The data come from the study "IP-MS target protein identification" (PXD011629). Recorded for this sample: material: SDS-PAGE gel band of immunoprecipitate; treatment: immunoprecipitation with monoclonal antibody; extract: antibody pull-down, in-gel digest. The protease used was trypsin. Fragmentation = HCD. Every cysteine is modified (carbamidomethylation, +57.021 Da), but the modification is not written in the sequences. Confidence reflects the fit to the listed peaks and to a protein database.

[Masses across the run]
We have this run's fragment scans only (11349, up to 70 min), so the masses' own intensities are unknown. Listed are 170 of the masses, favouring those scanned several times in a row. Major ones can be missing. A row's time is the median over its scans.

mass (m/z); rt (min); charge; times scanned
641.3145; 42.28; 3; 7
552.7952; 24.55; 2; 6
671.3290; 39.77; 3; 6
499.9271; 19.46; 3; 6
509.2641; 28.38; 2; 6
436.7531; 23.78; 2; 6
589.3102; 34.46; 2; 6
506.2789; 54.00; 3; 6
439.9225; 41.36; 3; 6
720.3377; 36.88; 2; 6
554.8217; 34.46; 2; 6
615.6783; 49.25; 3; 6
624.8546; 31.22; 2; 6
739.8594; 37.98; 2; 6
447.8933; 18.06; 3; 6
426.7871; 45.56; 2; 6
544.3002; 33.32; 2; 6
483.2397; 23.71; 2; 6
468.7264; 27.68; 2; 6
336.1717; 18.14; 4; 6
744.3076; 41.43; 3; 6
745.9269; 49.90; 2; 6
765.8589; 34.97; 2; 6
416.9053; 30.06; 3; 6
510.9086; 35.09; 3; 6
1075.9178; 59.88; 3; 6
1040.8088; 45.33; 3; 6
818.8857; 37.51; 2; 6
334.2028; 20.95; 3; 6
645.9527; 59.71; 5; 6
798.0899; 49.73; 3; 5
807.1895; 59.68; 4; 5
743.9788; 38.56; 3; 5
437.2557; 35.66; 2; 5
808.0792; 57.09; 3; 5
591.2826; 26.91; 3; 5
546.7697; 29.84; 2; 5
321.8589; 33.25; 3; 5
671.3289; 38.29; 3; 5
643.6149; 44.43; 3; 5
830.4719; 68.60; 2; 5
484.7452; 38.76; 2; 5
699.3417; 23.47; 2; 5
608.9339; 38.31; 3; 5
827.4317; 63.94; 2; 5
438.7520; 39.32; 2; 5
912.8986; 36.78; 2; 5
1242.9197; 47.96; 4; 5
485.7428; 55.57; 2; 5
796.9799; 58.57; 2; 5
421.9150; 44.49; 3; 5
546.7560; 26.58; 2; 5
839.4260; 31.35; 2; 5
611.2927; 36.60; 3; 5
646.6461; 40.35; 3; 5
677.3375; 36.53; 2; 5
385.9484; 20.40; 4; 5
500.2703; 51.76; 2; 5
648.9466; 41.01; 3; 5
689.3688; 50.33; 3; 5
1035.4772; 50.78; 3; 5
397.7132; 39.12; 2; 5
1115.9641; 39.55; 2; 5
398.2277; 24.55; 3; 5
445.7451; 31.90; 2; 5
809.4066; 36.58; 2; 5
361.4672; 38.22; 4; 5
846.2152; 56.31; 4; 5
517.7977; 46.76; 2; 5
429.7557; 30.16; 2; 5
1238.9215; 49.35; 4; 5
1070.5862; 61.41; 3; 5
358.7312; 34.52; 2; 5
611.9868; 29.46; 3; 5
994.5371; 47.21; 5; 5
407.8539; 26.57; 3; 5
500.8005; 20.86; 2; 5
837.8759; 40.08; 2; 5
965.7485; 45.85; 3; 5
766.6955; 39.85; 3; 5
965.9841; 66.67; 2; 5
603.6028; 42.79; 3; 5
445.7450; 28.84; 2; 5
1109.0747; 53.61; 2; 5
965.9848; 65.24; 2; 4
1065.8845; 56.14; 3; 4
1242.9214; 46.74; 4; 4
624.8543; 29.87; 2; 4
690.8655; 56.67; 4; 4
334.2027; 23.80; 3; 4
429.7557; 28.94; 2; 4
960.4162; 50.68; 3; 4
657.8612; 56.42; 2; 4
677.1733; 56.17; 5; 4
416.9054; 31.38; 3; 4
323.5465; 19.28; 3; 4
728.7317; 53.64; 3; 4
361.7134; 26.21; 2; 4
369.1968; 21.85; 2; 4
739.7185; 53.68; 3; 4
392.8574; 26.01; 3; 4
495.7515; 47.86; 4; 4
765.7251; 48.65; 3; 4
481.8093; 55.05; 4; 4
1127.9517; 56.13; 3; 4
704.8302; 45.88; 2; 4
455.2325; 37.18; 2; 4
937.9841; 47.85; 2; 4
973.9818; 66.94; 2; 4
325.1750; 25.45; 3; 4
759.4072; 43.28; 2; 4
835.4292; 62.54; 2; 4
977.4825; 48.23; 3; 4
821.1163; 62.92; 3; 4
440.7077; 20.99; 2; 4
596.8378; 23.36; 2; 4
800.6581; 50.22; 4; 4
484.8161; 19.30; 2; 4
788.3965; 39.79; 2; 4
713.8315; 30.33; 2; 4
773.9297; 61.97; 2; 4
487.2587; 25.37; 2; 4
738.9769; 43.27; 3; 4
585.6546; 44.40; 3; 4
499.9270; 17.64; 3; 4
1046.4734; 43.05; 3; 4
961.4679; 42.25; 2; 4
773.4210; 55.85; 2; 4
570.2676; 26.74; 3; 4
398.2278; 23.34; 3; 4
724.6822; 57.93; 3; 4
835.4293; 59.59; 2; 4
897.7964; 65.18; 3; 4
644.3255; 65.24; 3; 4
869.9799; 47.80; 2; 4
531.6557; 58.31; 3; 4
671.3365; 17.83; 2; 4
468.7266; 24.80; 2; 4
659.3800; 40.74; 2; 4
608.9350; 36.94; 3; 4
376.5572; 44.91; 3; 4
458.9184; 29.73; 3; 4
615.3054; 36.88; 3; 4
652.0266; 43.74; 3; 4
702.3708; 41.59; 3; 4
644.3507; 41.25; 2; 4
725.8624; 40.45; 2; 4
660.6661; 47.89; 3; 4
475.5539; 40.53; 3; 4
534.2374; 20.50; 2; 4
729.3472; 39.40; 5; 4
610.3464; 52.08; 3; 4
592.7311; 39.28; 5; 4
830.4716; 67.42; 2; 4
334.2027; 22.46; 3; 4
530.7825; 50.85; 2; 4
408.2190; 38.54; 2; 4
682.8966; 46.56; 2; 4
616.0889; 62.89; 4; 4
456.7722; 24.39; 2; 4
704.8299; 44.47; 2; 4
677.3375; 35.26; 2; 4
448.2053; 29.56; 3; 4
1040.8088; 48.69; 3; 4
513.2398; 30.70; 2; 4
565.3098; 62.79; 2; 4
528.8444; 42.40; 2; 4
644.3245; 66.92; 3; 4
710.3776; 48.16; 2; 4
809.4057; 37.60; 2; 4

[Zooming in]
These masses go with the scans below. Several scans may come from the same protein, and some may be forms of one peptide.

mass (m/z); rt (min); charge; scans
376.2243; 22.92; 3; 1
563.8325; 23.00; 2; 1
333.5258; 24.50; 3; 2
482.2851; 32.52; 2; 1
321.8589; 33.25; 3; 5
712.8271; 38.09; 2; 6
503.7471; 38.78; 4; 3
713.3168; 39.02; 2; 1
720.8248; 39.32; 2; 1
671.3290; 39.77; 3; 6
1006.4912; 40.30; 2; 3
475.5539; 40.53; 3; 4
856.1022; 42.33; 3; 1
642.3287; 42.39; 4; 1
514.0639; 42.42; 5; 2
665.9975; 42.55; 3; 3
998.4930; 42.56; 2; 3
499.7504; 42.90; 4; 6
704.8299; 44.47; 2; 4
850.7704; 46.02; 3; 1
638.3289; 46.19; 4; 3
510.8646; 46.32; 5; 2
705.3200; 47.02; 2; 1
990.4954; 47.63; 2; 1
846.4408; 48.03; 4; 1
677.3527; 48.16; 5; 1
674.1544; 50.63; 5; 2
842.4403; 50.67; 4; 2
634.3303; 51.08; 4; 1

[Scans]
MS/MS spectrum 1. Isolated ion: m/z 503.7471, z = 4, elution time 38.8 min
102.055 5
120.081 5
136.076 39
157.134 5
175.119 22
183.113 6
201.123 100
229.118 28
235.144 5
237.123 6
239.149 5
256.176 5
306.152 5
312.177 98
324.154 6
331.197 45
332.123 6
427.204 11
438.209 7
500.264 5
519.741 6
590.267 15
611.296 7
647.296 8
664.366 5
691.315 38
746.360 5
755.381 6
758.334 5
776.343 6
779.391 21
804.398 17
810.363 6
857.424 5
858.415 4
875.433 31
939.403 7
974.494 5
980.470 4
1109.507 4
Candidate sequences:
  VEVRPM[+15.9949]M[+15.9949]YVALTYDHR (prob. 0.99)
Protein: Dihydrolipoyllysine-residue succinyltransferase component of 2-oxoglutarate dehydrogenase complex, mitochondrial (DLST, P36957, Homo sapiens)
Fragment ions:
- 102.055: E immonium
- 136.076: Y immonium
- 175.119: y1
- 201.123: a2
- 229.118: b2
- 256.176: VR internal
- 312.177: y2
- 427.204: y3
- 438.209: b7++
- 500.264: VRPM[+15.9949] internal
- 519.741: b8++
- 590.267: y4
- 691.315: y5
- 804.398: y6
- 857.424: y7-H2O
- 858.415: y7-NH3
- 875.433: y7
- 974.494: y8

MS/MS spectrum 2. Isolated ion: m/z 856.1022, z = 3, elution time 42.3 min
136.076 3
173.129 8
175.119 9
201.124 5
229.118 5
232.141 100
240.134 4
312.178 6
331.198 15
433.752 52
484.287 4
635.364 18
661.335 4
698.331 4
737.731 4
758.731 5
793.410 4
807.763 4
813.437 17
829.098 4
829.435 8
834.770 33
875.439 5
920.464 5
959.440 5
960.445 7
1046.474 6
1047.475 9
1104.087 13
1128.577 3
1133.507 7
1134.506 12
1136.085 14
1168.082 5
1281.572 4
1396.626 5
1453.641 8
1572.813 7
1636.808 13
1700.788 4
Candidate sequences:
  VEVRPM[+15.9949]M[+15.9949]YVALTYDHRLIDGR (prob. 0.90)
Protein: Dihydrolipoyllysine-residue succinyltransferase component of 2-oxoglutarate dehydrogenase complex, mitochondrial (DLST, P36957, Homo sapiens)
Fragment ions:
- 136.076: Y immonium
- 175.119: y1
- 201.124: a2
- 229.118: b2
- 232.141: y2
- 433.752: y7++
- 484.287: b4
- 661.335: b11++
- 834.770: p-CH4SO+++
- 1168.082: b19++
- 1636.808: b14-CH4SO
- 1700.788: b14

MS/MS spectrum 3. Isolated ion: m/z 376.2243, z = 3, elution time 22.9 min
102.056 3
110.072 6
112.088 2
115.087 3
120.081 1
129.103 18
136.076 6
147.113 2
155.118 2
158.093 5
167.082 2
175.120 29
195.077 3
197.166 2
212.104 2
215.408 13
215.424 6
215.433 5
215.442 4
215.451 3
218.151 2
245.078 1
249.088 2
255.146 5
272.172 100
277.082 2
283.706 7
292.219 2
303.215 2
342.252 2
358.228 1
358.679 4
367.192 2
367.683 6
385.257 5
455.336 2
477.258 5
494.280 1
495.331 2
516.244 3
Candidate sequences:
  KIKAAVEDPR (prob. 0.90)
Protein: Dihydrolipoyllysine-residue succinyltransferase component of 2-oxoglutarate dehydrogenase complex, mitochondrial (DLST, P36957, Homo sapiens)
Fragment ions:
- 102.056: E immonium
- 112.088: R-NH3 immonium
- 158.093: y1-NH3
- 175.120: y1
- 245.078: ED internal
- 255.146: y2-NH3
- 272.172: y2
- 495.331: b5-NH3
- 516.244: y4

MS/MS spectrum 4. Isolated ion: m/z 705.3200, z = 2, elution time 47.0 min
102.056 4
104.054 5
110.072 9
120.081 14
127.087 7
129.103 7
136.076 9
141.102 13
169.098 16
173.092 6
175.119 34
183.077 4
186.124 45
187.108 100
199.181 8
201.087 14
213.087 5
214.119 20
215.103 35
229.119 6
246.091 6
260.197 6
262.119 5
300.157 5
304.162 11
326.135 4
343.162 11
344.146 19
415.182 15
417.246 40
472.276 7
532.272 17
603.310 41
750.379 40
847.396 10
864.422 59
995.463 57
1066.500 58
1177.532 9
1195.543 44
Candidate sequences:
  N[+0.9840]VEAMNFADIER (prob. 0.98)
Protein: Dihydrolipoyllysine-residue succinyltransferase component of 2-oxoglutarate dehydrogenase complex, mitochondrial (DLST, P36957, Homo sapiens)
Fragment ions:
- 102.056: E immonium
- 104.054: M immonium
- 120.081: F immonium
- 173.092: EA-CO internal
- 175.119: y1
- 183.077: EA-H2O internal
- 187.108: a2
- 201.087: EA internal
- 215.103: b2
- 229.119: VE internal
- 246.091: MN internal
- 262.119: NF internal
- 300.157: VEA internal
- 304.162: y2
- 326.135: b3-H2O
- 344.146: b3
- 415.182: b4
- 417.246: y3
- 532.272: y4
- 603.310: y5
- 750.379: y6
- 847.396: y7-NH3
- 864.422: y7
- 995.463: y8
- 1066.500: y9
- 1177.532: y10-H2O
- 1195.543: y10

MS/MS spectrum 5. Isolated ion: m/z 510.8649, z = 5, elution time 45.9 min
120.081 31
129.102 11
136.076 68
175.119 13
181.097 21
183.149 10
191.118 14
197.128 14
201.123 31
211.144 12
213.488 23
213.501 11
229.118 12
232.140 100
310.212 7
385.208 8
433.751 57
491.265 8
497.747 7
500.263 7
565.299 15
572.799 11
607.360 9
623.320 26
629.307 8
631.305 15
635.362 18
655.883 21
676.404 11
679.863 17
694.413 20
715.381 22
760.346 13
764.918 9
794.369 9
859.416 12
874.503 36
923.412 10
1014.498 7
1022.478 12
Candidate sequences:
  VEVRPM[+15.9949]MYVALTYDHRLIDGR (prob. 0.50)
  VEVRPMM[+15.9949]YVALTYDHRLIDGR (prob. 0.50)
Protein: Dihydrolipoyllysine-residue succinyltransferase component of 2-oxoglutarate dehydrogenase complex, mitochondrial (DLST, P36957, Homo sapiens)
Fragment ions, assuming the first:
- 136.076: Y immonium
- 175.119: y1
- 201.123: a2
- 229.118: b2
- 232.140: y2
- 433.751: y7++
- 491.265: y8++
- 500.263: VRPM[+15.9949] internal
- 572.799: y9++
- 623.320: y10++
- 679.863: y11++
- 715.381: y12++
- 764.918: y13++
- 859.416: b7
- 1022.478: b8

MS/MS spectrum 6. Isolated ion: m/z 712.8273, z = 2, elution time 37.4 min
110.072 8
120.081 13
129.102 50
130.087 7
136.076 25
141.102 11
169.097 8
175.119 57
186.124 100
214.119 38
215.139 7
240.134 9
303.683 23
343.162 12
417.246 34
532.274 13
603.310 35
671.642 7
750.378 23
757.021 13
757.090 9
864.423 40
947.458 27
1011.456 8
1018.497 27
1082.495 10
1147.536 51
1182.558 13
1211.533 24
Relative to scan 4, this peptide measures about 15.01 Da heavier. Recurring here: that scan's y1, y3, y4, y5, y6 and y7.
Candidate sequences:
  NVEAM[+15.9949]NFADIER (prob. 0.99)
Protein: Dihydrolipoyllysine-residue succinyltransferase component of 2-oxoglutarate dehydrogenase complex, mitochondrial (DLST, P36957, Homo sapiens)
Fragment ions:
- 120.081: F immonium
- 175.119: y1
- 186.124: a2
- 214.119: b2
- 343.162: b3
- 417.246: y3
- 532.274: y4
- 603.310: y5
- 750.378: y6
- 864.423: y7
- 947.458: y8-CH4SO
- 1011.456: y8
- 1018.497: y9-CH4SO
- 1082.495: y9
- 1147.536: y10-CH4SO
- 1211.533: y10

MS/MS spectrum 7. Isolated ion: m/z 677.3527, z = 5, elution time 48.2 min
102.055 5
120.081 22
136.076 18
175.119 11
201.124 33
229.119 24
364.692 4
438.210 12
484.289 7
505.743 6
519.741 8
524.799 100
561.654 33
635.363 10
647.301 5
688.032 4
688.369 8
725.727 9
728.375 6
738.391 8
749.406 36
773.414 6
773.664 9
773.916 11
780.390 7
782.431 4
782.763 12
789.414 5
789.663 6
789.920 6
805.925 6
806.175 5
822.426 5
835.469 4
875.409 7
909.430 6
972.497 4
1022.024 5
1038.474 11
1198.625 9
Compared with scan 2, this peptide measures about 816.44 Da heavier. Shared peaks include scan 2's b2, b4 and y1.
Candidate sequences:
  VEVRPM[+15.9949]M[+15.9949]YVALTYDHRLIDGREAVTFLR (prob. 0.90)
Protein: Dihydrolipoyllysine-residue succinyltransferase component of 2-oxoglutarate dehydrogenase complex, mitochondrial (DLST, P36957, Homo sapiens)
Fragment ions:
- 102.055: E immonium
- 120.081: F immonium
- 136.076: Y immonium
- 175.119: y1
- 201.124: a2
- 229.119: b2
- 364.692: b6++
- 438.210: b7++
- 484.289: b4
- 519.741: b8++
- 524.799: y9++
- 561.654: y14+++
- 688.032: y17+++
- 688.369: y17+++ isotope
- 725.727: y18+++
- 728.375: b6
- 749.406: y19+++
- 782.431: y20+++
- 835.469: y7
- 875.409: b7
- 1038.474: b8

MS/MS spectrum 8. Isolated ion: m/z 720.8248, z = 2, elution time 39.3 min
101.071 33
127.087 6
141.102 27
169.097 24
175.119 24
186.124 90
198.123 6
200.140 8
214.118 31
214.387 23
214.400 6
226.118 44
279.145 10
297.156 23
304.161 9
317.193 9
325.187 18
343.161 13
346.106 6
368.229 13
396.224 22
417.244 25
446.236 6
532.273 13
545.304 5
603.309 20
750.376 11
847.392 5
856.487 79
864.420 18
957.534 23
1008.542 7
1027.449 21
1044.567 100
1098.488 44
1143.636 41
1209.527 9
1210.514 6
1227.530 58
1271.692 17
Against scan 6, the neutral mass is about 15.99 Da heavier. Recurring here: that scan's b2, b3, y1, y3, y4, y5, y6 and y7. Shifted by that mass: scan 6's y8 to 1027.449, y9 to 1098.488, y10 to 1227.530.
Candidate sequences:
  NVEAM[+31.9898]NFADIER (prob. 0.90)
Protein: Dihydrolipoyllysine-residue succinyltransferase component of 2-oxoglutarate dehydrogenase complex, mitochondrial (DLST, P36957, Homo sapiens)
Fragment ions:
- 175.119: y1
- 186.124: a2
- 214.118: b2
- 304.161: y2
- 343.161: b3
- 417.244: y3
- 532.273: y4
- 603.309: y5
- 750.376: y6
- 847.392: y7-NH3
- 864.420: y7
- 1027.449: y8
- 1098.488: y9
- 1209.527: y10-H2O
- 1210.514: y10-NH3
- 1227.530: y10

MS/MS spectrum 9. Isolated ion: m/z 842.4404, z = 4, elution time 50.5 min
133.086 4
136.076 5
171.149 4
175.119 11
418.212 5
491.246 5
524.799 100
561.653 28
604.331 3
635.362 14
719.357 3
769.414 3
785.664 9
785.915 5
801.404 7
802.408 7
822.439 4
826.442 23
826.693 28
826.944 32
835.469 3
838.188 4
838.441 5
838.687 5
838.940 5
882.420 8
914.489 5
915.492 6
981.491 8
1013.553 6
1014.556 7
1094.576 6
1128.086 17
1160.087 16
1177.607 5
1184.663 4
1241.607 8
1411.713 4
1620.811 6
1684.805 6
Candidate sequences:
  VEVRPMM[+15.9949]YVALTYDHRLIDGREAVTFLR (prob. 0.30)
  VEVRPM[+15.9949]MYVALTYDHRLIDGREAVTFLR (prob. 0.25)
Protein: Dihydrolipoyllysine-residue succinyltransferase component of 2-oxoglutarate dehydrogenase complex, mitochondrial (DLST, P36957, Homo sapiens), if the peptide is right
Fragment ions, assuming the first:
- 136.076: Y immonium
- 175.119: y1
- 524.799: y9++
- 561.653: y14+++
- 826.442: p-CH4SO++++
- 826.693: p-CH4SO++++ isotope
- 826.944: p-CH4SO++++ 2nd isotope
- 835.469: y7
- 838.188: p-NH3++++
- 838.441: p-NH3++++ isotope
- 838.687: p-NH3++++ 2nd isotope
- 838.940: p-NH3++++ 3rd isotope
- 1160.087: b19++
- 1620.811: b14-CH4SO
- 1684.805: b14

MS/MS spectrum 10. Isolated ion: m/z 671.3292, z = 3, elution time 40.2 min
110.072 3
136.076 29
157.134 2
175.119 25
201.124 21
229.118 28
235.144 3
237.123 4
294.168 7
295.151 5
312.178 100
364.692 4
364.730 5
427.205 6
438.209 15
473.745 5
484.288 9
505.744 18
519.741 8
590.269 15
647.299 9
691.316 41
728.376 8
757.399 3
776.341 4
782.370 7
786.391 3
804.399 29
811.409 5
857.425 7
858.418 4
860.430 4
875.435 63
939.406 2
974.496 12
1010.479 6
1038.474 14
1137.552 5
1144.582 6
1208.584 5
Same neutral mass as scan 1, in a different charge state. Shared peaks include that scan's b8++, y1, y2, y3, y4, y5, y6 and y7.
Candidate sequences:
  VEVRPM[+15.9949]M[+15.9949]YVALTYDHR (prob. 0.99)
Protein: Dihydrolipoyllysine-residue succinyltransferase component of 2-oxoglutarate dehydrogenase complex, mitochondrial (DLST, P36957, Homo sapiens)
Fragment ions:
- 110.072: H immonium
- 136.076: Y immonium
- 175.119: y1
- 201.124: a2
- 229.118: b2
- 294.168: y2-H2O
- 295.151: y2-NH3
- 312.178: y2
- 364.692: b6++
- 427.205: y3
- 438.209: b7++
- 484.288: b4
- 519.741: b8++
- 590.269: y4
- 691.316: y5
- 728.376: b6
- 786.391: y6-H2O
- 804.399: y6
- 811.409: b7-CH4SO
- 857.425: y7-H2O
- 858.418: y7-NH3
- 875.435: y7
- 1010.479: a8
- 1038.474: b8
- 1137.552: b9
- 1144.582: b10-CH4SO
- 1208.584: b10

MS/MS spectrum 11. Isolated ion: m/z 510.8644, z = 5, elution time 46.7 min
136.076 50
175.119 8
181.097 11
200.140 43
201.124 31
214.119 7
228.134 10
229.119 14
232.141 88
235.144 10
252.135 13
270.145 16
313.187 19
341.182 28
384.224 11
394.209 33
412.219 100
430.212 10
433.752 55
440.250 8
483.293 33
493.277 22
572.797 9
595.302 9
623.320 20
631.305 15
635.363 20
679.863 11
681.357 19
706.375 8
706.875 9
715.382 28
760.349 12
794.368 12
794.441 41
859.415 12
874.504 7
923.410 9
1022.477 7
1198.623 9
Against scan 2, this peptide measures about 16.00 Da lighter. Recurring here: that scan's b2, y1, y2 and y7++.
Candidate sequences:
  VEVRPMM[+15.9949]YVALTYDHRLIDGR (prob. 0.55)
  VEVRPM[+15.9949]MYVALTYDHRLIDGR (prob. 0.45)
Protein: Dihydrolipoyllysine-residue succinyltransferase component of 2-oxoglutarate dehydrogenase complex, mitochondrial (DLST, P36957, Homo sapiens)
Fragment ions, assuming the first:
- 136.076: Y immonium
- 175.119: y1
- 201.124: a2
- 229.119: b2
- 232.141: y2
- 430.212: b7++
- 433.752: y7++
- 572.797: y9++
- 623.320: y10++
- 679.863: y11++
- 706.375: y12-H2O++
- 706.875: y12-NH3++
- 715.382: y12++
- 859.415: b7
- 1022.477: b8

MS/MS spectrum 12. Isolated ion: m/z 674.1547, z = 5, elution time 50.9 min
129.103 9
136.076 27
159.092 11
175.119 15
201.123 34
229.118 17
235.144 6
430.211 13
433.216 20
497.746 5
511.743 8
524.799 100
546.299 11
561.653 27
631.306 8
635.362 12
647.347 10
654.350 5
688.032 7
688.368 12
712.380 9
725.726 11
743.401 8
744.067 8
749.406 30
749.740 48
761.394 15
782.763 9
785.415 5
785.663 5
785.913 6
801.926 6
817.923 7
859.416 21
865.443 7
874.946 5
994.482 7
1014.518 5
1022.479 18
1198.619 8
Compared with scan 7, this peptide measures about 15.99 Da lighter. The peaks in common include scan 7's b2, y1, y9++, y14+++, y17+++, y18+++ and y19+++. Shifted by that mass, divided by the ion's charge: scan 7's b6 to 712.380, b7 to 859.416, b7++ to 430.211, b8 to 1022.479, b8++ to 511.743.
Candidate sequences:
  VEVRPMM[+15.9949]YVALTYDHRLIDGREAVTFLR (prob. 0.80)
  VEVRPM[+15.9949]MYVALTYDHRLIDGREAVTFLR (prob. 0.10)
Protein: Dihydrolipoyllysine-residue succinyltransferase component of 2-oxoglutarate dehydrogenase complex, mitochondrial (DLST, P36957, Homo sapiens)
Fragment ions, assuming the first:
- 136.076: Y immonium
- 175.119: y1
- 201.123: a2
- 229.118: b2
- 430.211: b7++
- 511.743: b8++
- 524.799: y9++
- 561.653: y14+++
- 654.350: y16+++
- 688.032: y17+++
- 688.368: y17+++ isotope
- 712.380: b6
- 725.726: y18+++
- 749.406: y19+++
- 749.740: y19+++ isotope
- 859.416: b7
- 994.482: a8
- 1022.479: b8

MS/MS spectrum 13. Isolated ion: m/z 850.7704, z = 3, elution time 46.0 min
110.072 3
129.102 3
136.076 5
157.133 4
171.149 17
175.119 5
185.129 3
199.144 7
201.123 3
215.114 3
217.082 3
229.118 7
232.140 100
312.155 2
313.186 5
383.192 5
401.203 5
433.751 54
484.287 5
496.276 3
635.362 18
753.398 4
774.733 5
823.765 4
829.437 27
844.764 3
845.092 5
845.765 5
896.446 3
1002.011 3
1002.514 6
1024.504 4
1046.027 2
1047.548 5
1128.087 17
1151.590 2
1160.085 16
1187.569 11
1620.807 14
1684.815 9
Candidate sequences:
  VEVRPMM[+15.9949]YVALTYDHRLIDGR (prob. 0.45)
  VEVRPM[+15.9949]MYVALTYDHRLIDGR (prob. 0.45)
Protein: Dihydrolipoyllysine-residue succinyltransferase component of 2-oxoglutarate dehydrogenase complex, mitochondrial (DLST, P36957, Homo sapiens)
Fragment ions, assuming the first:
- 110.072: H immonium
- 136.076: Y immonium
- 157.133: AL-CO internal
- 175.119: y1
- 185.129: AL internal
- 201.123: a2
- 215.114: y2-NH3
- 229.118: b2
- 232.140: y2
- 433.751: y7++
- 484.287: b4
- 774.733: y19+++
- 829.437: p-CH4SO+++
- 844.764: p-H2O+++
- 845.092: p-NH3+++
- 1046.027: b17++
- 1160.085: b19++
- 1620.807: b14-CH4SO
- 1684.815: b14

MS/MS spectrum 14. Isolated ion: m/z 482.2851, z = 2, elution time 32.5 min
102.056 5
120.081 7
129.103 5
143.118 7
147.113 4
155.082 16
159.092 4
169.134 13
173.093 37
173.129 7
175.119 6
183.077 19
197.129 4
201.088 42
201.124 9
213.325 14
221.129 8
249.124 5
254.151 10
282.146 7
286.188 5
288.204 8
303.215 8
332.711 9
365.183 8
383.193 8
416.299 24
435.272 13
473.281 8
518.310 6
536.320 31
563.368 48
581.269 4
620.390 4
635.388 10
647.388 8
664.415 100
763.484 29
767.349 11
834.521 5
Candidate sequences:
  EAVTFLRK (prob. 0.99)
Protein: Dihydrolipoyllysine-residue succinyltransferase component of 2-oxoglutarate dehydrogenase complex, mitochondrial (DLST, P36957, Homo sapiens)
Fragment ions:
- 102.056: a1
- 120.081: F immonium
- 129.103: y1-H2O
- 147.113: y1
- 173.093: a2
- 173.129: VT-CO internal
- 183.077: b2-H2O
- 201.088: b2
- 201.124: VT internal
- 221.129: TF-CO internal
- 249.124: TF internal
- 282.146: b3-H2O
- 286.188: y2-NH3
- 303.215: y2
- 332.711: y5++
- 383.193: b4-H2O
- 416.299: y3
- 473.281: p-H2O++
- 518.310: TFLR internal
- 563.368: y4
- 647.388: y5-NH3
- 664.415: y5
- 763.484: y6
- 834.521: y7

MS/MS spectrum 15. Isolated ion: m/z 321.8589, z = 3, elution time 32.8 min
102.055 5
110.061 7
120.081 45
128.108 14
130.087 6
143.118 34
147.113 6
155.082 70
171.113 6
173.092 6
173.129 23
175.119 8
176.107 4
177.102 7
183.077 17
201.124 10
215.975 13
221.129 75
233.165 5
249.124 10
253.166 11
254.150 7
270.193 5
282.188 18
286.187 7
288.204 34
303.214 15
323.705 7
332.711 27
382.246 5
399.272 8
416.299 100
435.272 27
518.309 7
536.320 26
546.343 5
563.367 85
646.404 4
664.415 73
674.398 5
The same neutral mass as scan 14, at another charge and at about the same time. Recurring here: scan 14's y1, y2, y3, y4, y5 and y5++.
Candidate sequences:
  EAVTFLRK (prob. 0.99)
Protein: Dihydrolipoyllysine-residue succinyltransferase component of 2-oxoglutarate dehydrogenase complex, mitochondrial (DLST, P36957, Homo sapiens)
Fragment ions:
- 102.055: a1
- 120.081: F immonium
- 130.087: y1-NH3
- 143.118: AV-CO internal
- 147.113: y1
- 171.113: AV internal
- 173.092: a2
- 173.129: VT-CO internal
- 183.077: b2-H2O
- 201.124: VT internal
- 221.129: TF-CO internal
- 249.124: TF internal
- 270.193: LR internal
- 282.188: y4++
- 286.187: y2-NH3
- 303.214: y2
- 323.705: y5-H2O++
- 332.711: y5++
- 382.246: y6++
- 399.272: y3-NH3
- 416.299: y3
- 518.309: TFLR internal
- 546.343: y4-NH3
- 563.367: y4
- 646.404: y5-H2O
- 664.415: y5

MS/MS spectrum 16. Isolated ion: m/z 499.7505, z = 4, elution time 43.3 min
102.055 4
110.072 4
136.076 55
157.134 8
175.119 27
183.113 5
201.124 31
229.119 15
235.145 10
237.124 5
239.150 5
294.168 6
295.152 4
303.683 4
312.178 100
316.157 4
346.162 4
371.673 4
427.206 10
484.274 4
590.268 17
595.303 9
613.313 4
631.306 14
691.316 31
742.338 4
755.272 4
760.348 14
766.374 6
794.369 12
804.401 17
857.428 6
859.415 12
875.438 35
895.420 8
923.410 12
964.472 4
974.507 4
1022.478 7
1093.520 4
Against scan 1, the neutral mass is about 15.99 Da lighter. Shared peaks include that scan's y1, y2, y3, y4, y5, y6, y7 and y8.
Candidate sequences:
  VEVRPM[+15.9949]MYVALTYDHR (prob. 0.50)
  VEVRPMM[+15.9949]YVALTYDHR (prob. 0.45)
Protein: Dihydrolipoyllysine-residue succinyltransferase component of 2-oxoglutarate dehydrogenase complex, mitochondrial (DLST, P36957, Homo sapiens)
Fragment ions, assuming the first:
- 102.055: E immonium
- 110.072: H immonium
- 136.076: Y immonium
- 175.119: y1
- 201.124: a2
- 229.119: b2
- 294.168: y2-H2O
- 295.152: y2-NH3
- 312.178: y2
- 346.162: y5++
- 427.206: y3
- 590.268: y4
- 691.316: y5
- 804.401: y6
- 857.428: y7-H2O
- 859.415: b7
- 875.438: y7
- 974.507: y8
- 1022.478: b8

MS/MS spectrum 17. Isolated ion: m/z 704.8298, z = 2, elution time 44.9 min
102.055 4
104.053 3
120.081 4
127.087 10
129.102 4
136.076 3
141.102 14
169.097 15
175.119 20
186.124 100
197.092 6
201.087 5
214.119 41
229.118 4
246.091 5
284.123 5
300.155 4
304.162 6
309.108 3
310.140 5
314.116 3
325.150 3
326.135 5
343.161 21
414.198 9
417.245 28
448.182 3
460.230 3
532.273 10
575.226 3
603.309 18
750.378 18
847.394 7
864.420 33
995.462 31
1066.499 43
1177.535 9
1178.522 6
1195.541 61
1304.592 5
Relative to scan 4, the neutral mass is about 0.98 Da lighter. Shared peaks include that scan's y3, y4, y5, y6, y7, y8, y9 and y10. Shifted by that mass: that scan's b2 to 214.119, b3 to 343.161, b4 to 414.198.
Candidate sequences:
  NVEAMNFADIER (prob. 0.99)
Protein: Dihydrolipoyllysine-residue succinyltransferase component of 2-oxoglutarate dehydrogenase complex, mitochondrial (DLST, P36957, Homo sapiens)
Fragment ions:
- 102.055: E immonium
- 104.053: M immonium
- 120.081: F immonium
- 175.119: y1
- 186.124: a2
- 197.092: b2-NH3
- 201.087: EA internal
- 214.119: b2
- 229.118: VE internal
- 246.091: MN internal
- 300.155: VEA internal
- 304.162: y2
- 325.150: b3-H2O
- 326.135: b3-NH3
- 343.161: b3
- 414.198: b4
- 417.245: y3
- 448.182: NFAD internal
- 532.273: y4
- 603.309: y5
- 750.378: y6
- 847.394: y7-NH3
- 864.420: y7
- 995.462: y8
- 1066.499: y9
- 1177.535: y10-H2O
- 1178.522: y10-NH3
- 1195.541: y10

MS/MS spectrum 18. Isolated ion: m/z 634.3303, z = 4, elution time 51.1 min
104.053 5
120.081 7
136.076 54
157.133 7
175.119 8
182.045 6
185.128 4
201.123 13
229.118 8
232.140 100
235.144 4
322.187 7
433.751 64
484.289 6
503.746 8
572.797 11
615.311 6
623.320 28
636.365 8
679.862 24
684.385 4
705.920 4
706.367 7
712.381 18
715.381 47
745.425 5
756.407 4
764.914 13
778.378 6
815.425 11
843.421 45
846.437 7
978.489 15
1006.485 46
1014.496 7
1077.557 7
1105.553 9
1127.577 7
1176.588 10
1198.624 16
Against scan 2, this peptide measures about 31.99 Da lighter. Recurring here: that scan's b2, b4, y1, y2 and y7++.
Candidate sequences:
  VEVRPMMYVALTYDHRLIDGR (prob. 0.99)
Protein: Dihydrolipoyllysine-residue succinyltransferase component of 2-oxoglutarate dehydrogenase complex, mitochondrial (DLST, P36957, Homo sapiens)
Fragment ions:
- 104.053: M immonium
- 136.076: Y immonium
- 157.133: AL-CO internal
- 175.119: y1
- 185.128: AL internal
- 201.123: a2
- 229.118: b2
- 232.140: y2
- 433.751: y7++
- 484.289: b4
- 503.746: b8++
- 572.797: y9++
- 623.320: y10++
- 679.862: y11++
- 684.385: a6
- 712.381: b6
- 715.381: y12++
- 756.407: y13-NH3++
- 764.914: y13++
- 815.425: a7
- 843.421: b7
- 978.489: a8
- 1006.485: b8
- 1077.557: a9
- 1105.553: b9
- 1176.588: b10

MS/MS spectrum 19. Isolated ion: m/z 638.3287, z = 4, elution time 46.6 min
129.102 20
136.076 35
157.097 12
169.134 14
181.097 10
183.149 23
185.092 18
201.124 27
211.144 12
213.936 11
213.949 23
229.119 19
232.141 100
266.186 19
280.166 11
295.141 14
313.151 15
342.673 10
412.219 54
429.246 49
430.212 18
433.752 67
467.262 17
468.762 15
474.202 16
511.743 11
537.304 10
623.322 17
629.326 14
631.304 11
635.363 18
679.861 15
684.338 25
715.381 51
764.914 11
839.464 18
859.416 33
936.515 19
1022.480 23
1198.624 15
Candidate sequences:
  VEVRPMM[+15.9949]YVALTYDHRLIDGR (prob. 0.45)
  VEVRPM[+15.9949]MYVALTYDHRLIDGR (prob. 0.45)
Protein: Dihydrolipoyllysine-residue succinyltransferase component of 2-oxoglutarate dehydrogenase complex, mitochondrial (DLST, P36957, Homo sapiens)
Fragment ions, assuming the first:
- 136.076: Y immonium
- 201.124: a2
- 229.119: b2
- 232.141: y2
- 430.212: b7++
- 433.752: y7++
- 467.262: b4-NH3
- 511.743: b8++
- 623.322: y10++
- 679.861: y11++
- 715.381: y12++
- 764.914: y13++
- 859.416: b7
- 1022.480: b8

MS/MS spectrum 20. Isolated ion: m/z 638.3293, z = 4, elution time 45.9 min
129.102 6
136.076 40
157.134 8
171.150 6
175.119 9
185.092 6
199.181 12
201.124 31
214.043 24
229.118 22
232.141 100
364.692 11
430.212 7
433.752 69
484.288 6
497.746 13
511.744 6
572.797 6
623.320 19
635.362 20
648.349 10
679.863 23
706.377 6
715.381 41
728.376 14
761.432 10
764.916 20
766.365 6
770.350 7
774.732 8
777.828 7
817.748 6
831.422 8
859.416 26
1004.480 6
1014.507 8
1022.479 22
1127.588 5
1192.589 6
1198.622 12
Compared with scan 2, the neutral mass is about 16.00 Da lighter. The peaks in common include that scan's b2, b4, y1, y2 and y7++.
Candidate sequences:
  VEVRPM[+15.9949]MYVALTYDHRLIDGR (prob. 0.98)
Protein: Dihydrolipoyllysine-residue succinyltransferase component of 2-oxoglutarate dehydrogenase complex, mitochondrial (DLST, P36957, Homo sapiens)
Fragment ions:
- 136.076: Y immonium
- 175.119: y1
- 201.124: a2
- 229.118: b2
- 232.141: y2
- 364.692: b6++
- 430.212: b7++
- 433.752: y7++
- 484.288: b4
- 511.744: b8++
- 572.797: y9++
- 623.320: y10++
- 679.863: y11++
- 706.377: y12-H2O++
- 715.381: y12++
- 728.376: b6
- 764.916: y13++
- 774.732: y19+++
- 817.748: y20+++
- 831.422: a7
- 859.416: b7
- 1022.479: b8
- 1192.589: b10

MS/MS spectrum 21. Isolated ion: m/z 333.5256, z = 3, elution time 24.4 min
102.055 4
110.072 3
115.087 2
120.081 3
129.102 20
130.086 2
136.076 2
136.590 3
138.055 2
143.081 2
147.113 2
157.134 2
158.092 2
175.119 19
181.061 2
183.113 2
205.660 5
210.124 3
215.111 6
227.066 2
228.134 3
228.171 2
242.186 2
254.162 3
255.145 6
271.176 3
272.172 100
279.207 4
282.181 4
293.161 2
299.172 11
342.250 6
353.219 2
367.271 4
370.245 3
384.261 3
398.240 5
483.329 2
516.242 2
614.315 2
Relative to scan 3, the neutral mass is about 128.10 Da lighter. Shared peaks include scan 3's y1, y2 and y4.
Candidate sequences:
  IKAAVEDPR (prob. 0.99)
Protein: Dihydrolipoyllysine-residue succinyltransferase component of 2-oxoglutarate dehydrogenase complex, mitochondrial (DLST, P36957, Homo sapiens)
Fragment ions:
- 102.055: E immonium
- 115.087: AA-CO internal
- 136.590: y2++
- 143.081: AA internal
- 158.092: y1-NH3
- 175.119: y1
- 242.186: b2
- 254.162: y2-H2O
- 255.145: y2-NH3
- 271.176: KAA internal
- 272.172: y2
- 370.245: KAAV internal
- 384.261: b4
- 483.329: b5
- 516.242: y4

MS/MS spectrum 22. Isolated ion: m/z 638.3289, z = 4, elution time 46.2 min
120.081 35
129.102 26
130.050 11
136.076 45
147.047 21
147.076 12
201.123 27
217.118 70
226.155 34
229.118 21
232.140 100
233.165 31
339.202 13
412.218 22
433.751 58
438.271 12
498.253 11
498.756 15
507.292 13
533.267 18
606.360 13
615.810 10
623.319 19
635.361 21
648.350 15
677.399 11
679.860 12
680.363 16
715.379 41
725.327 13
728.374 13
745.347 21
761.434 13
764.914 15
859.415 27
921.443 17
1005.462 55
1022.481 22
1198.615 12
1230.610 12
The same precursor as scan 20 and at about the same time. Shared peaks include scan 20's b7, b8, y2, y7++, y10++, y11++, y12++ and y13++.
Candidate sequences:
  VEVRPM[+15.9949]MYVALTYDHRLIDGR (prob. 0.80)
  VEVRPMM[+15.9949]YVALTYDHRLIDGR (prob. 0.10)
Protein: Dihydrolipoyllysine-residue succinyltransferase component of 2-oxoglutarate dehydrogenase complex, mitochondrial (DLST, P36957, Homo sapiens)
Fragment ions, assuming the first:
- 136.076: Y immonium
- 201.123: a2
- 229.118: b2
- 232.140: y2
- 433.751: y7++
- 623.319: y10++
- 679.860: y11++
- 680.363: y11++ isotope
- 715.379: y12++
- 728.374: b6
- 764.914: y13++
- 859.415: b7
- 1022.481: b8

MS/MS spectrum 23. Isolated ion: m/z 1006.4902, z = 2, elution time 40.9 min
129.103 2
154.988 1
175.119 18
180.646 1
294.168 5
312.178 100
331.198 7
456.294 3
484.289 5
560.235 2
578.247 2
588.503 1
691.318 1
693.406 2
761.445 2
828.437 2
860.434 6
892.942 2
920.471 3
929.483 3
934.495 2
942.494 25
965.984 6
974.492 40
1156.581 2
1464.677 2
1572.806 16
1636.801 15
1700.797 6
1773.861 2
Same neutral mass as scan 10, in a different charge state. The peaks in common include that scan's b4, y1, y2 and y5.
Candidate sequences:
  VEVRPM[+15.9949]M[+15.9949]YVALTYDHR (prob. 0.90)
Protein: Dihydrolipoyllysine-residue succinyltransferase component of 2-oxoglutarate dehydrogenase complex, mitochondrial (DLST, P36957, Homo sapiens)
Fragment ions:
- 175.119: y1
- 294.168: y2-H2O
- 312.178: y2
- 456.294: a4
- 484.289: b4
- 691.318: y5
- 974.492: p-CH4SO++
- 1636.801: b14-CH4SO
- 1700.797: b14
- 1773.861: b15-CH4SO

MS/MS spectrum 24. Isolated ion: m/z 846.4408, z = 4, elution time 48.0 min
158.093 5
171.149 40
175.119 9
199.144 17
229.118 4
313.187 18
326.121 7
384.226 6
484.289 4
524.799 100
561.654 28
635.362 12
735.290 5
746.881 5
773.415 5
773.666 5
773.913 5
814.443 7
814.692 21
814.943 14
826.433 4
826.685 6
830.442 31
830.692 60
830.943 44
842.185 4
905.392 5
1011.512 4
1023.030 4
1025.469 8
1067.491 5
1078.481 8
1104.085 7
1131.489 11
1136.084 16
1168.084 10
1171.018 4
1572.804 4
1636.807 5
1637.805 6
The same neutral mass as scan 7, at another charge and at about the same time. Shared peaks include that scan's b2, b4, y1, y9++ and y14+++.
Candidate sequences:
  VEVRPM[+15.9949]M[+15.9949]YVALTYDHRLIDGREAVTFLR (prob. 0.60)
Protein: Dihydrolipoyllysine-residue succinyltransferase component of 2-oxoglutarate dehydrogenase complex, mitochondrial (DLST, P36957, Homo sapiens), if the peptide is right
Fragment ions:
- 158.093: y1-NH3
- 175.119: y1
- 229.118: b2
- 484.289: b4
- 524.799: y9++
- 561.654: y14+++
- 830.442: p-CH4SO++++
- 830.692: p-CH4SO++++ isotope
- 830.943: p-CH4SO++++ 2nd isotope
- 842.185: p-NH3++++
- 1023.030: y17-NH3++
- 1168.084: b19++
- 1636.807: b14-CH4SO
- 1637.805: b14-CH4SO isotope

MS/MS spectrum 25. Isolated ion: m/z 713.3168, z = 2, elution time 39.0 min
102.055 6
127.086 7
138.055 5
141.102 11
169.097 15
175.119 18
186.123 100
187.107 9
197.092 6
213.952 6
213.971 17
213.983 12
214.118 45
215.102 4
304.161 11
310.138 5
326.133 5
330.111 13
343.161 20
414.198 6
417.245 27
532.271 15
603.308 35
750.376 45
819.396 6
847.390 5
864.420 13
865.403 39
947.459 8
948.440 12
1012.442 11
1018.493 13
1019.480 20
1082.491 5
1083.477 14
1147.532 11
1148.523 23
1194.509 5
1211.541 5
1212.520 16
Compared with scan 6, the neutral mass is about 0.98 Da heavier. Recurring here: scan 6's b2, b3, y1, y3, y4, y5 and y6. Shifted by that mass: scan 6's y7 to 865.403, y8 to 1012.442, y9 to 1083.477, y10 to 1212.520.
Candidate sequences:
  NVEAM[+15.9949]N[+0.9840]FADIER (prob. 0.99)
Protein: Dihydrolipoyllysine-residue succinyltransferase component of 2-oxoglutarate dehydrogenase complex, mitochondrial (DLST, P36957, Homo sapiens)
Fragment ions:
- 102.055: E immonium
- 175.119: y1
- 186.123: a2
- 197.092: b2-NH3
- 214.118: b2
- 304.161: y2
- 326.133: b3-NH3
- 343.161: b3
- 414.198: b4
- 417.245: y3
- 532.271: y4
- 603.308: y5
- 750.376: y6
- 847.390: y7-H2O
- 865.403: y7
- 948.440: y8-CH4SO
- 1012.442: y8
- 1019.480: y9-CH4SO
- 1083.477: y9
- 1148.523: y10-CH4SO
- 1194.509: y10-H2O
- 1212.520: y10

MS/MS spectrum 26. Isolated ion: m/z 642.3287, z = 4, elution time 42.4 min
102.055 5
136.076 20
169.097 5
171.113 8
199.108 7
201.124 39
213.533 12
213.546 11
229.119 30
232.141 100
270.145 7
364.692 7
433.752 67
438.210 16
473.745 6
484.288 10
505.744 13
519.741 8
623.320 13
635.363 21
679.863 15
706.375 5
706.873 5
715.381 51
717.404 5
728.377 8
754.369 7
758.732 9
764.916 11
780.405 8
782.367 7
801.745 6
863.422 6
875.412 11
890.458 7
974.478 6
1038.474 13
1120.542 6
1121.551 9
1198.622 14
Same neutral mass as scan 2, in a different charge state and at about the same time. The peaks in common include that scan's b2, b4, y2 and y7++.
Candidate sequences:
  VEVRPM[+15.9949]M[+15.9949]YVALTYDHRLIDGR (prob. 0.99)
Protein: Dihydrolipoyllysine-residue succinyltransferase component of 2-oxoglutarate dehydrogenase complex, mitochondrial (DLST, P36957, Homo sapiens)
Fragment ions:
- 102.055: E immonium
- 136.076: Y immonium
- 171.113: VA internal
- 201.124: a2
- 229.119: b2
- 232.141: y2
- 364.692: b6++
- 433.752: y7++
- 438.210: b7++
- 484.288: b4
- 519.741: b8++
- 623.320: y10++
- 679.863: y11++
- 706.375: y12-H2O++
- 706.873: y12-NH3++
- 715.381: y12++
- 728.377: b6
- 764.916: y13++
- 875.412: b7
- 974.478: b8-CH4SO
- 1038.474: b8

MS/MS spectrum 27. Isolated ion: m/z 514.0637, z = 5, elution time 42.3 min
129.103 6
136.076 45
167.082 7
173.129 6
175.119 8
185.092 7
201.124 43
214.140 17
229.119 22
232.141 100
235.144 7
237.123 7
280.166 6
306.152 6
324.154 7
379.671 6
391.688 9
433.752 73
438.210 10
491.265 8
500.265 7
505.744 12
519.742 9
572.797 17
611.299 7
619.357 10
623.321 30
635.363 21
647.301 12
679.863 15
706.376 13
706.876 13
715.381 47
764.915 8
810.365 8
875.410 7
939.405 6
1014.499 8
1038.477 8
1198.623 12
Same neutral mass as scan 2, at another charge and at about the same time. The peaks in common include scan 2's b2, y1, y2 and y7++.
Candidate sequences:
  VEVRPM[+15.9949]M[+15.9949]YVALTYDHRLIDGR (prob. 0.99)
Protein: Dihydrolipoyllysine-residue succinyltransferase component of 2-oxoglutarate dehydrogenase complex, mitochondrial (DLST, P36957, Homo sapiens)
Fragment ions:
- 136.076: Y immonium
- 175.119: y1
- 201.124: a2
- 229.119: b2
- 232.141: y2
- 433.752: y7++
- 438.210: b7++
- 491.265: y8++
- 500.265: VRPM[+15.9949] internal
- 519.742: b8++
- 572.797: y9++
- 623.321: y10++
- 679.863: y11++
- 706.376: y12-H2O++
- 706.876: y12-H2O++ isotope
- 715.381: y12++
- 764.915: y13++
- 875.410: b7
- 1038.477: b8

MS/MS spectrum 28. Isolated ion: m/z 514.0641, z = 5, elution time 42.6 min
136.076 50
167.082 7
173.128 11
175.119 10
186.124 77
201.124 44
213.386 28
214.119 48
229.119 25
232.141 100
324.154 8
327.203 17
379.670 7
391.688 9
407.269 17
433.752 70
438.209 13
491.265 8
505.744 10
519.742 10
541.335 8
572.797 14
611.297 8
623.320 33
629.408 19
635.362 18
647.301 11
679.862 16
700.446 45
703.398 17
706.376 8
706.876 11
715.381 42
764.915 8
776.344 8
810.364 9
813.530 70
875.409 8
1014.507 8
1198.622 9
Same neutral mass as scan 2, at another charge and at about the same time. The peaks in common include scan 2's b2, y1, y2 and y7++.
Candidate sequences:
  VEVRPM[+15.9949]M[+15.9949]YVALTYDHRLIDGR (prob. 0.99)
Protein: Dihydrolipoyllysine-residue succinyltransferase component of 2-oxoglutarate dehydrogenase complex, mitochondrial (DLST, P36957, Homo sapiens)
Fragment ions:
- 136.076: Y immonium
- 175.119: y1
- 201.124: a2
- 229.119: b2
- 232.141: y2
- 433.752: y7++
- 438.209: b7++
- 491.265: y8++
- 519.742: b8++
- 572.797: y9++
- 623.320: y10++
- 679.862: y11++
- 706.376: y12-H2O++
- 706.876: y12-H2O++ isotope
- 715.381: y12++
- 764.915: y13++
- 875.409: b7

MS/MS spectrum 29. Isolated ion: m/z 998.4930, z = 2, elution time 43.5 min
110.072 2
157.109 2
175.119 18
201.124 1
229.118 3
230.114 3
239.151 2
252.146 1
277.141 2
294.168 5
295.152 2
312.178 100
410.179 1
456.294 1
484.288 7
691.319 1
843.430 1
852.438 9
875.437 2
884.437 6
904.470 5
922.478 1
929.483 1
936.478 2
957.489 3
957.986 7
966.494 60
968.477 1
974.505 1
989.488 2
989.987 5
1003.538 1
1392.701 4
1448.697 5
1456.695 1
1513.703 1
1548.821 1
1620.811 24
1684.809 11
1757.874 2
Compared with scan 1, the neutral mass is about 15.99 Da lighter. The peaks in common include scan 1's b2, y1, y2, y5, y7 and y8.
Candidate sequences:
  VEVRPM[+15.9949]MYVALTYDHR (prob. 0.55)
  VEVRPMM[+15.9949]YVALTYDHR (prob. 0.35)
Protein: Dihydrolipoyllysine-residue succinyltransferase component of 2-oxoglutarate dehydrogenase complex, mitochondrial (DLST, P36957, Homo sapiens)
Fragment ions, assuming the first:
- 110.072: H immonium
- 157.109: y1-H2O
- 175.119: y1
- 201.124: a2
- 229.118: b2
- 294.168: y2-H2O
- 295.152: y2-NH3
- 312.178: y2
- 410.179: y3-NH3
- 456.294: a4
- 484.288: b4
- 691.319: y5
- 852.438: y14-CH4SO++
- 875.437: y7
- 884.437: y14++
- 966.494: p-CH4SO++
- 974.505: y8
- 989.488: p-H2O++
- 989.987: p-NH3++
- 1448.697: y12-CH4SO
- 1620.811: b14-CH4SO
- 1684.809: b14
- 1757.874: b15-CH4SO

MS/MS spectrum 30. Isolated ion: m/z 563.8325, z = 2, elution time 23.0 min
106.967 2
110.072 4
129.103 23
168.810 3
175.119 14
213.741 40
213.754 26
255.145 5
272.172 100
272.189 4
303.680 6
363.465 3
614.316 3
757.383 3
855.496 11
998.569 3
Candidate sequences:
  KIKAAVEDPR (prob. 0.90)
Protein: Dihydrolipoyllysine-residue succinyltransferase component of 2-oxoglutarate dehydrogenase complex, mitochondrial (DLST, P36957, Homo sapiens)
Fragment ions:
- 175.119: y1
- 255.145: y2-NH3
- 272.172: y2
- 757.383: y7
- 855.496: b8
- 998.569: y9

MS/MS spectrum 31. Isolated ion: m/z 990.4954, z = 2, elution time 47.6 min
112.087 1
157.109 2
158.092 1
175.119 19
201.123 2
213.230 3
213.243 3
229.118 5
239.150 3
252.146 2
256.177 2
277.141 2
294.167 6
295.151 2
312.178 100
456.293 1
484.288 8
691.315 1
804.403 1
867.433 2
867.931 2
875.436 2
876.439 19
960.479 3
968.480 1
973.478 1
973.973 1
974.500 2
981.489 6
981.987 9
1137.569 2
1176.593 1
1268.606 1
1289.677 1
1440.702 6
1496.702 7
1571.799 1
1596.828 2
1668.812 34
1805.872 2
Relative to scan 1, this peptide measures about 31.98 Da lighter. Recurring here: that scan's b2, y1, y2, y5, y6, y7 and y8.
Candidate sequences:
  VEVRPMMYVALTYDHR (prob. 0.99)
Protein: Dihydrolipoyllysine-residue succinyltransferase component of 2-oxoglutarate dehydrogenase complex, mitochondrial (DLST, P36957, Homo sapiens)
Fragment ions:
- 112.087: R-NH3 immonium
- 157.109: y1-H2O
- 158.092: y1-NH3
- 175.119: y1
- 201.123: a2
- 229.118: b2
- 256.177: VR internal
- 294.167: y2-H2O
- 295.151: y2-NH3
- 312.178: y2
- 456.293: a4
- 484.288: b4
- 691.315: y5
- 804.403: y6
- 867.433: y14-H2O++
- 867.931: y14-NH3++
- 875.436: y7
- 876.439: y14++
- 974.500: y8
- 981.489: p-H2O++
- 981.987: p-NH3++
- 1137.569: y9
- 1176.593: b10
- 1268.606: y10
- 1289.677: b11
- 1496.702: y12
- 1668.812: b14
- 1805.872: b15

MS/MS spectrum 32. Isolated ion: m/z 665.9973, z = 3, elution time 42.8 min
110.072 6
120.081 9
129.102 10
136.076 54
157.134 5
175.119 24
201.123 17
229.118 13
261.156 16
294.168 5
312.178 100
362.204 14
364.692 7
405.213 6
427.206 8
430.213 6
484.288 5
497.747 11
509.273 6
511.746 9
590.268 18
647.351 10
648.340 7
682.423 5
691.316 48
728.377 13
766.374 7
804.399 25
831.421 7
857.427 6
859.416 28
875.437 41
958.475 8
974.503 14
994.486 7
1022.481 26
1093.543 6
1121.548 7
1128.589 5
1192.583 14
Relative to scan 1, this peptide measures about 15.99 Da lighter. Shared peaks include that scan's y1, y2, y3, y4, y5, y6, y7 and y8. Shifted by that mass, divided by the ion's charge: scan 1's b7++ to 430.213, b8++ to 511.746.
Candidate sequences:
  VEVRPM[+15.9949]MYVALTYDHR (prob. 0.98)
Protein: Dihydrolipoyllysine-residue succinyltransferase component of 2-oxoglutarate dehydrogenase complex, mitochondrial (DLST, P36957, Homo sapiens)
Fragment ions:
- 110.072: H immonium
- 136.076: Y immonium
- 175.119: y1
- 201.123: a2
- 229.118: b2
- 294.168: y2-H2O
- 312.178: y2
- 364.692: b6++
- 427.206: y3
- 430.213: b7++
- 484.288: b4
- 511.746: b8++
- 590.268: y4
- 691.316: y5
- 728.377: b6
- 804.399: y6
- 831.421: a7
- 857.427: y7-H2O
- 859.416: b7
- 875.437: y7
- 958.475: b8-CH4SO
- 974.503: y8
- 994.486: a8
- 1022.481: b8
- 1121.548: b9
- 1128.589: b10-CH4SO
- 1192.583: b10

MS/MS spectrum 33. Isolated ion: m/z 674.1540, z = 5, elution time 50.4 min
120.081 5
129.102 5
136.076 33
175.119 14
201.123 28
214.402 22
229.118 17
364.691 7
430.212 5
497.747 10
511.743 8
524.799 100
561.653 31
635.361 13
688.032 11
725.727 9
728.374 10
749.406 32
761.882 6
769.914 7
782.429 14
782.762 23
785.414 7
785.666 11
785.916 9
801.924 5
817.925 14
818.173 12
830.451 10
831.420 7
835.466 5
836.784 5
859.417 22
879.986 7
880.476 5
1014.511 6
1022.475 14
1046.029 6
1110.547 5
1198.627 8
Relative to scan 7, the neutral mass is about 15.99 Da lighter. Shared peaks include scan 7's y1, y7, y9++, y14+++, y17+++, y18+++, y19+++ and y20+++. Moved by the same mass, divided by the ion's charge: that scan's b7 to 859.417, b7++ to 430.212, b8 to 1022.475, b8++ to 511.743.
Candidate sequences:
  VEVRPM[+15.9949]MYVALTYDHRLIDGREAVTFLR (prob. 0.85)
Protein: Dihydrolipoyllysine-residue succinyltransferase component of 2-oxoglutarate dehydrogenase complex, mitochondrial (DLST, P36957, Homo sapiens)
Fragment ions:
- 120.081: F immonium
- 136.076: Y immonium
- 175.119: y1
- 201.123: a2
- 229.118: b2
- 364.691: b6++
- 430.212: b7++
- 511.743: b8++
- 524.799: y9++
- 561.653: y14+++
- 688.032: y17+++
- 725.727: y18+++
- 728.374: b6
- 749.406: y19+++
- 782.429: y20+++
- 782.762: y20+++ isotope
- 831.420: a7
- 835.466: y7
- 836.784: y21+++
- 859.417: b7
- 1022.475: b8
- 1046.029: b17++

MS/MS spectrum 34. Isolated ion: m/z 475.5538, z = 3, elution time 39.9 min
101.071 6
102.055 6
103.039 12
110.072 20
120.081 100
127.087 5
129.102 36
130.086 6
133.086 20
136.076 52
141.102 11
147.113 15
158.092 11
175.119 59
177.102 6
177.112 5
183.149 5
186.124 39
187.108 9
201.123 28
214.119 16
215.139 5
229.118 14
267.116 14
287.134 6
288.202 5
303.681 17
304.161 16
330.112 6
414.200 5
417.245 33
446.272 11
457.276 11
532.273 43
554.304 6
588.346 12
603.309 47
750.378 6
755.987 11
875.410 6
The same neutral mass as scan 6, at another charge, but 2 min later. Recurring here: that scan's b2, y1, y3, y4, y5 and y6.
Candidate sequences:
  NVEAM[+15.9949]NFADIER (prob. 0.99)
Protein: Dihydrolipoyllysine-residue succinyltransferase component of 2-oxoglutarate dehydrogenase complex, mitochondrial (DLST, P36957, Homo sapiens)
Fragment ions:
- 102.055: E immonium
- 120.081: F immonium
- 158.092: y1-NH3
- 175.119: y1
- 186.124: a2
- 201.123: VE-CO internal
- 214.119: b2
- 229.118: VE internal
- 287.134: y2-NH3
- 304.161: y2
- 414.200: b4
- 417.245: y3
- 532.273: y4
- 603.309: y5
- 750.378: y6

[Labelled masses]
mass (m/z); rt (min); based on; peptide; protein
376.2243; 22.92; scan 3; KIKAAVEDPR; DLST
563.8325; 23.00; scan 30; KIKAAVEDPR; DLST
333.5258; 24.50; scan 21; IKAAVEDPR; DLST
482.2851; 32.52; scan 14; EAVTFLRK; DLST
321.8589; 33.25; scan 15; EAVTFLRK; DLST
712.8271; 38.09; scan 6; NVEAM[+15.9949]NFADIER; DLST
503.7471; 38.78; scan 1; VEVRPM[+15.9949]M[+15.9949]YVALTYDHR; DLST
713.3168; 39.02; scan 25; NVEAM[+15.9949]N[+0.9840]FADIER; DLST
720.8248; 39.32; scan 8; NVEAM[+31.9898]NFADIER; DLST
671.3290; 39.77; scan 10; VEVRPM[+15.9949]M[+15.9949]YVALTYDHR; DLST
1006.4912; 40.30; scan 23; VEVRPM[+15.9949]M[+15.9949]YVALTYDHR; DLST
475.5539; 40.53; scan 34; NVEAM[+15.9949]NFADIER; DLST
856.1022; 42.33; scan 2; VEVRPM[+15.9949]M[+15.9949]YVALTYDHRLIDGR; DLST
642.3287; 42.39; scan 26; VEVRPM[+15.9949]M[+15.9949]YVALTYDHRLIDGR; DLST
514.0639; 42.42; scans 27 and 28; VEVRPM[+15.9949]M[+15.9949]YVALTYDHRLIDGR; DLST
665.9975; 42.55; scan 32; VEVRPM[+15.9949]MYVALTYDHR; DLST
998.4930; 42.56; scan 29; VEVRPM[+15.9949]MYVALTYDHR (site uncertain); DLST
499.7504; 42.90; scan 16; VEVRPM[+15.9949]MYVALTYDHR (site uncertain); DLST
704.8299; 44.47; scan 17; NVEAMNFADIER; DLST
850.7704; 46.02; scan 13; VEVRPMM[+15.9949]YVALTYDHRLIDGR (site uncertain); DLST
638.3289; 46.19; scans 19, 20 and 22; VEVRPM[+15.9949]MYVALTYDHRLIDGR; DLST
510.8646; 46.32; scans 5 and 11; VEVRPMM[+15.9949]YVALTYDHRLIDGR (site uncertain); DLST
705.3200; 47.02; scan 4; N[+0.9840]VEAMNFADIER; DLST
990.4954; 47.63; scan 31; VEVRPMMYVALTYDHR; DLST
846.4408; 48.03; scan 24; VEVRPM[+15.9949]M[+15.9949]YVALTYDHRLIDGREAVTFLR (uncertain); DLST, if the peptide is right
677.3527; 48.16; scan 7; VEVRPM[+15.9949]M[+15.9949]YVALTYDHRLIDGREAVTFLR; DLST
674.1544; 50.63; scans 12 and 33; VEVRPM[+15.9949]MYVALTYDHRLIDGREAVTFLR; DLST
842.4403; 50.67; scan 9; VEVRPMM[+15.9949]YVALTYDHRLIDGREAVTFLR (only a guess); DLST, if the peptide is right
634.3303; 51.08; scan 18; VEVRPMMYVALTYDHRLIDGR; DLST

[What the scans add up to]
- Scans 1, 2, 3, 4, 5, 6, 7, 8, 10, 11, 12, 13, 14, 15, 16, 17, 18, 19, 20, 21, 22, 23, 25, 26, 27, 28, 29, 30, 31, 32, 33 and 34: 7 peptides of Dihydrolipoyllysine-residue succinyltransferase component of 2-oxoglutarate dehydrogenase complex, mitochondrial (DLST, P36957, Homo sapiens). These scans cover residues 334-345 and 410-447 of its 453 residues. Scans 9 and 24 may belong here too.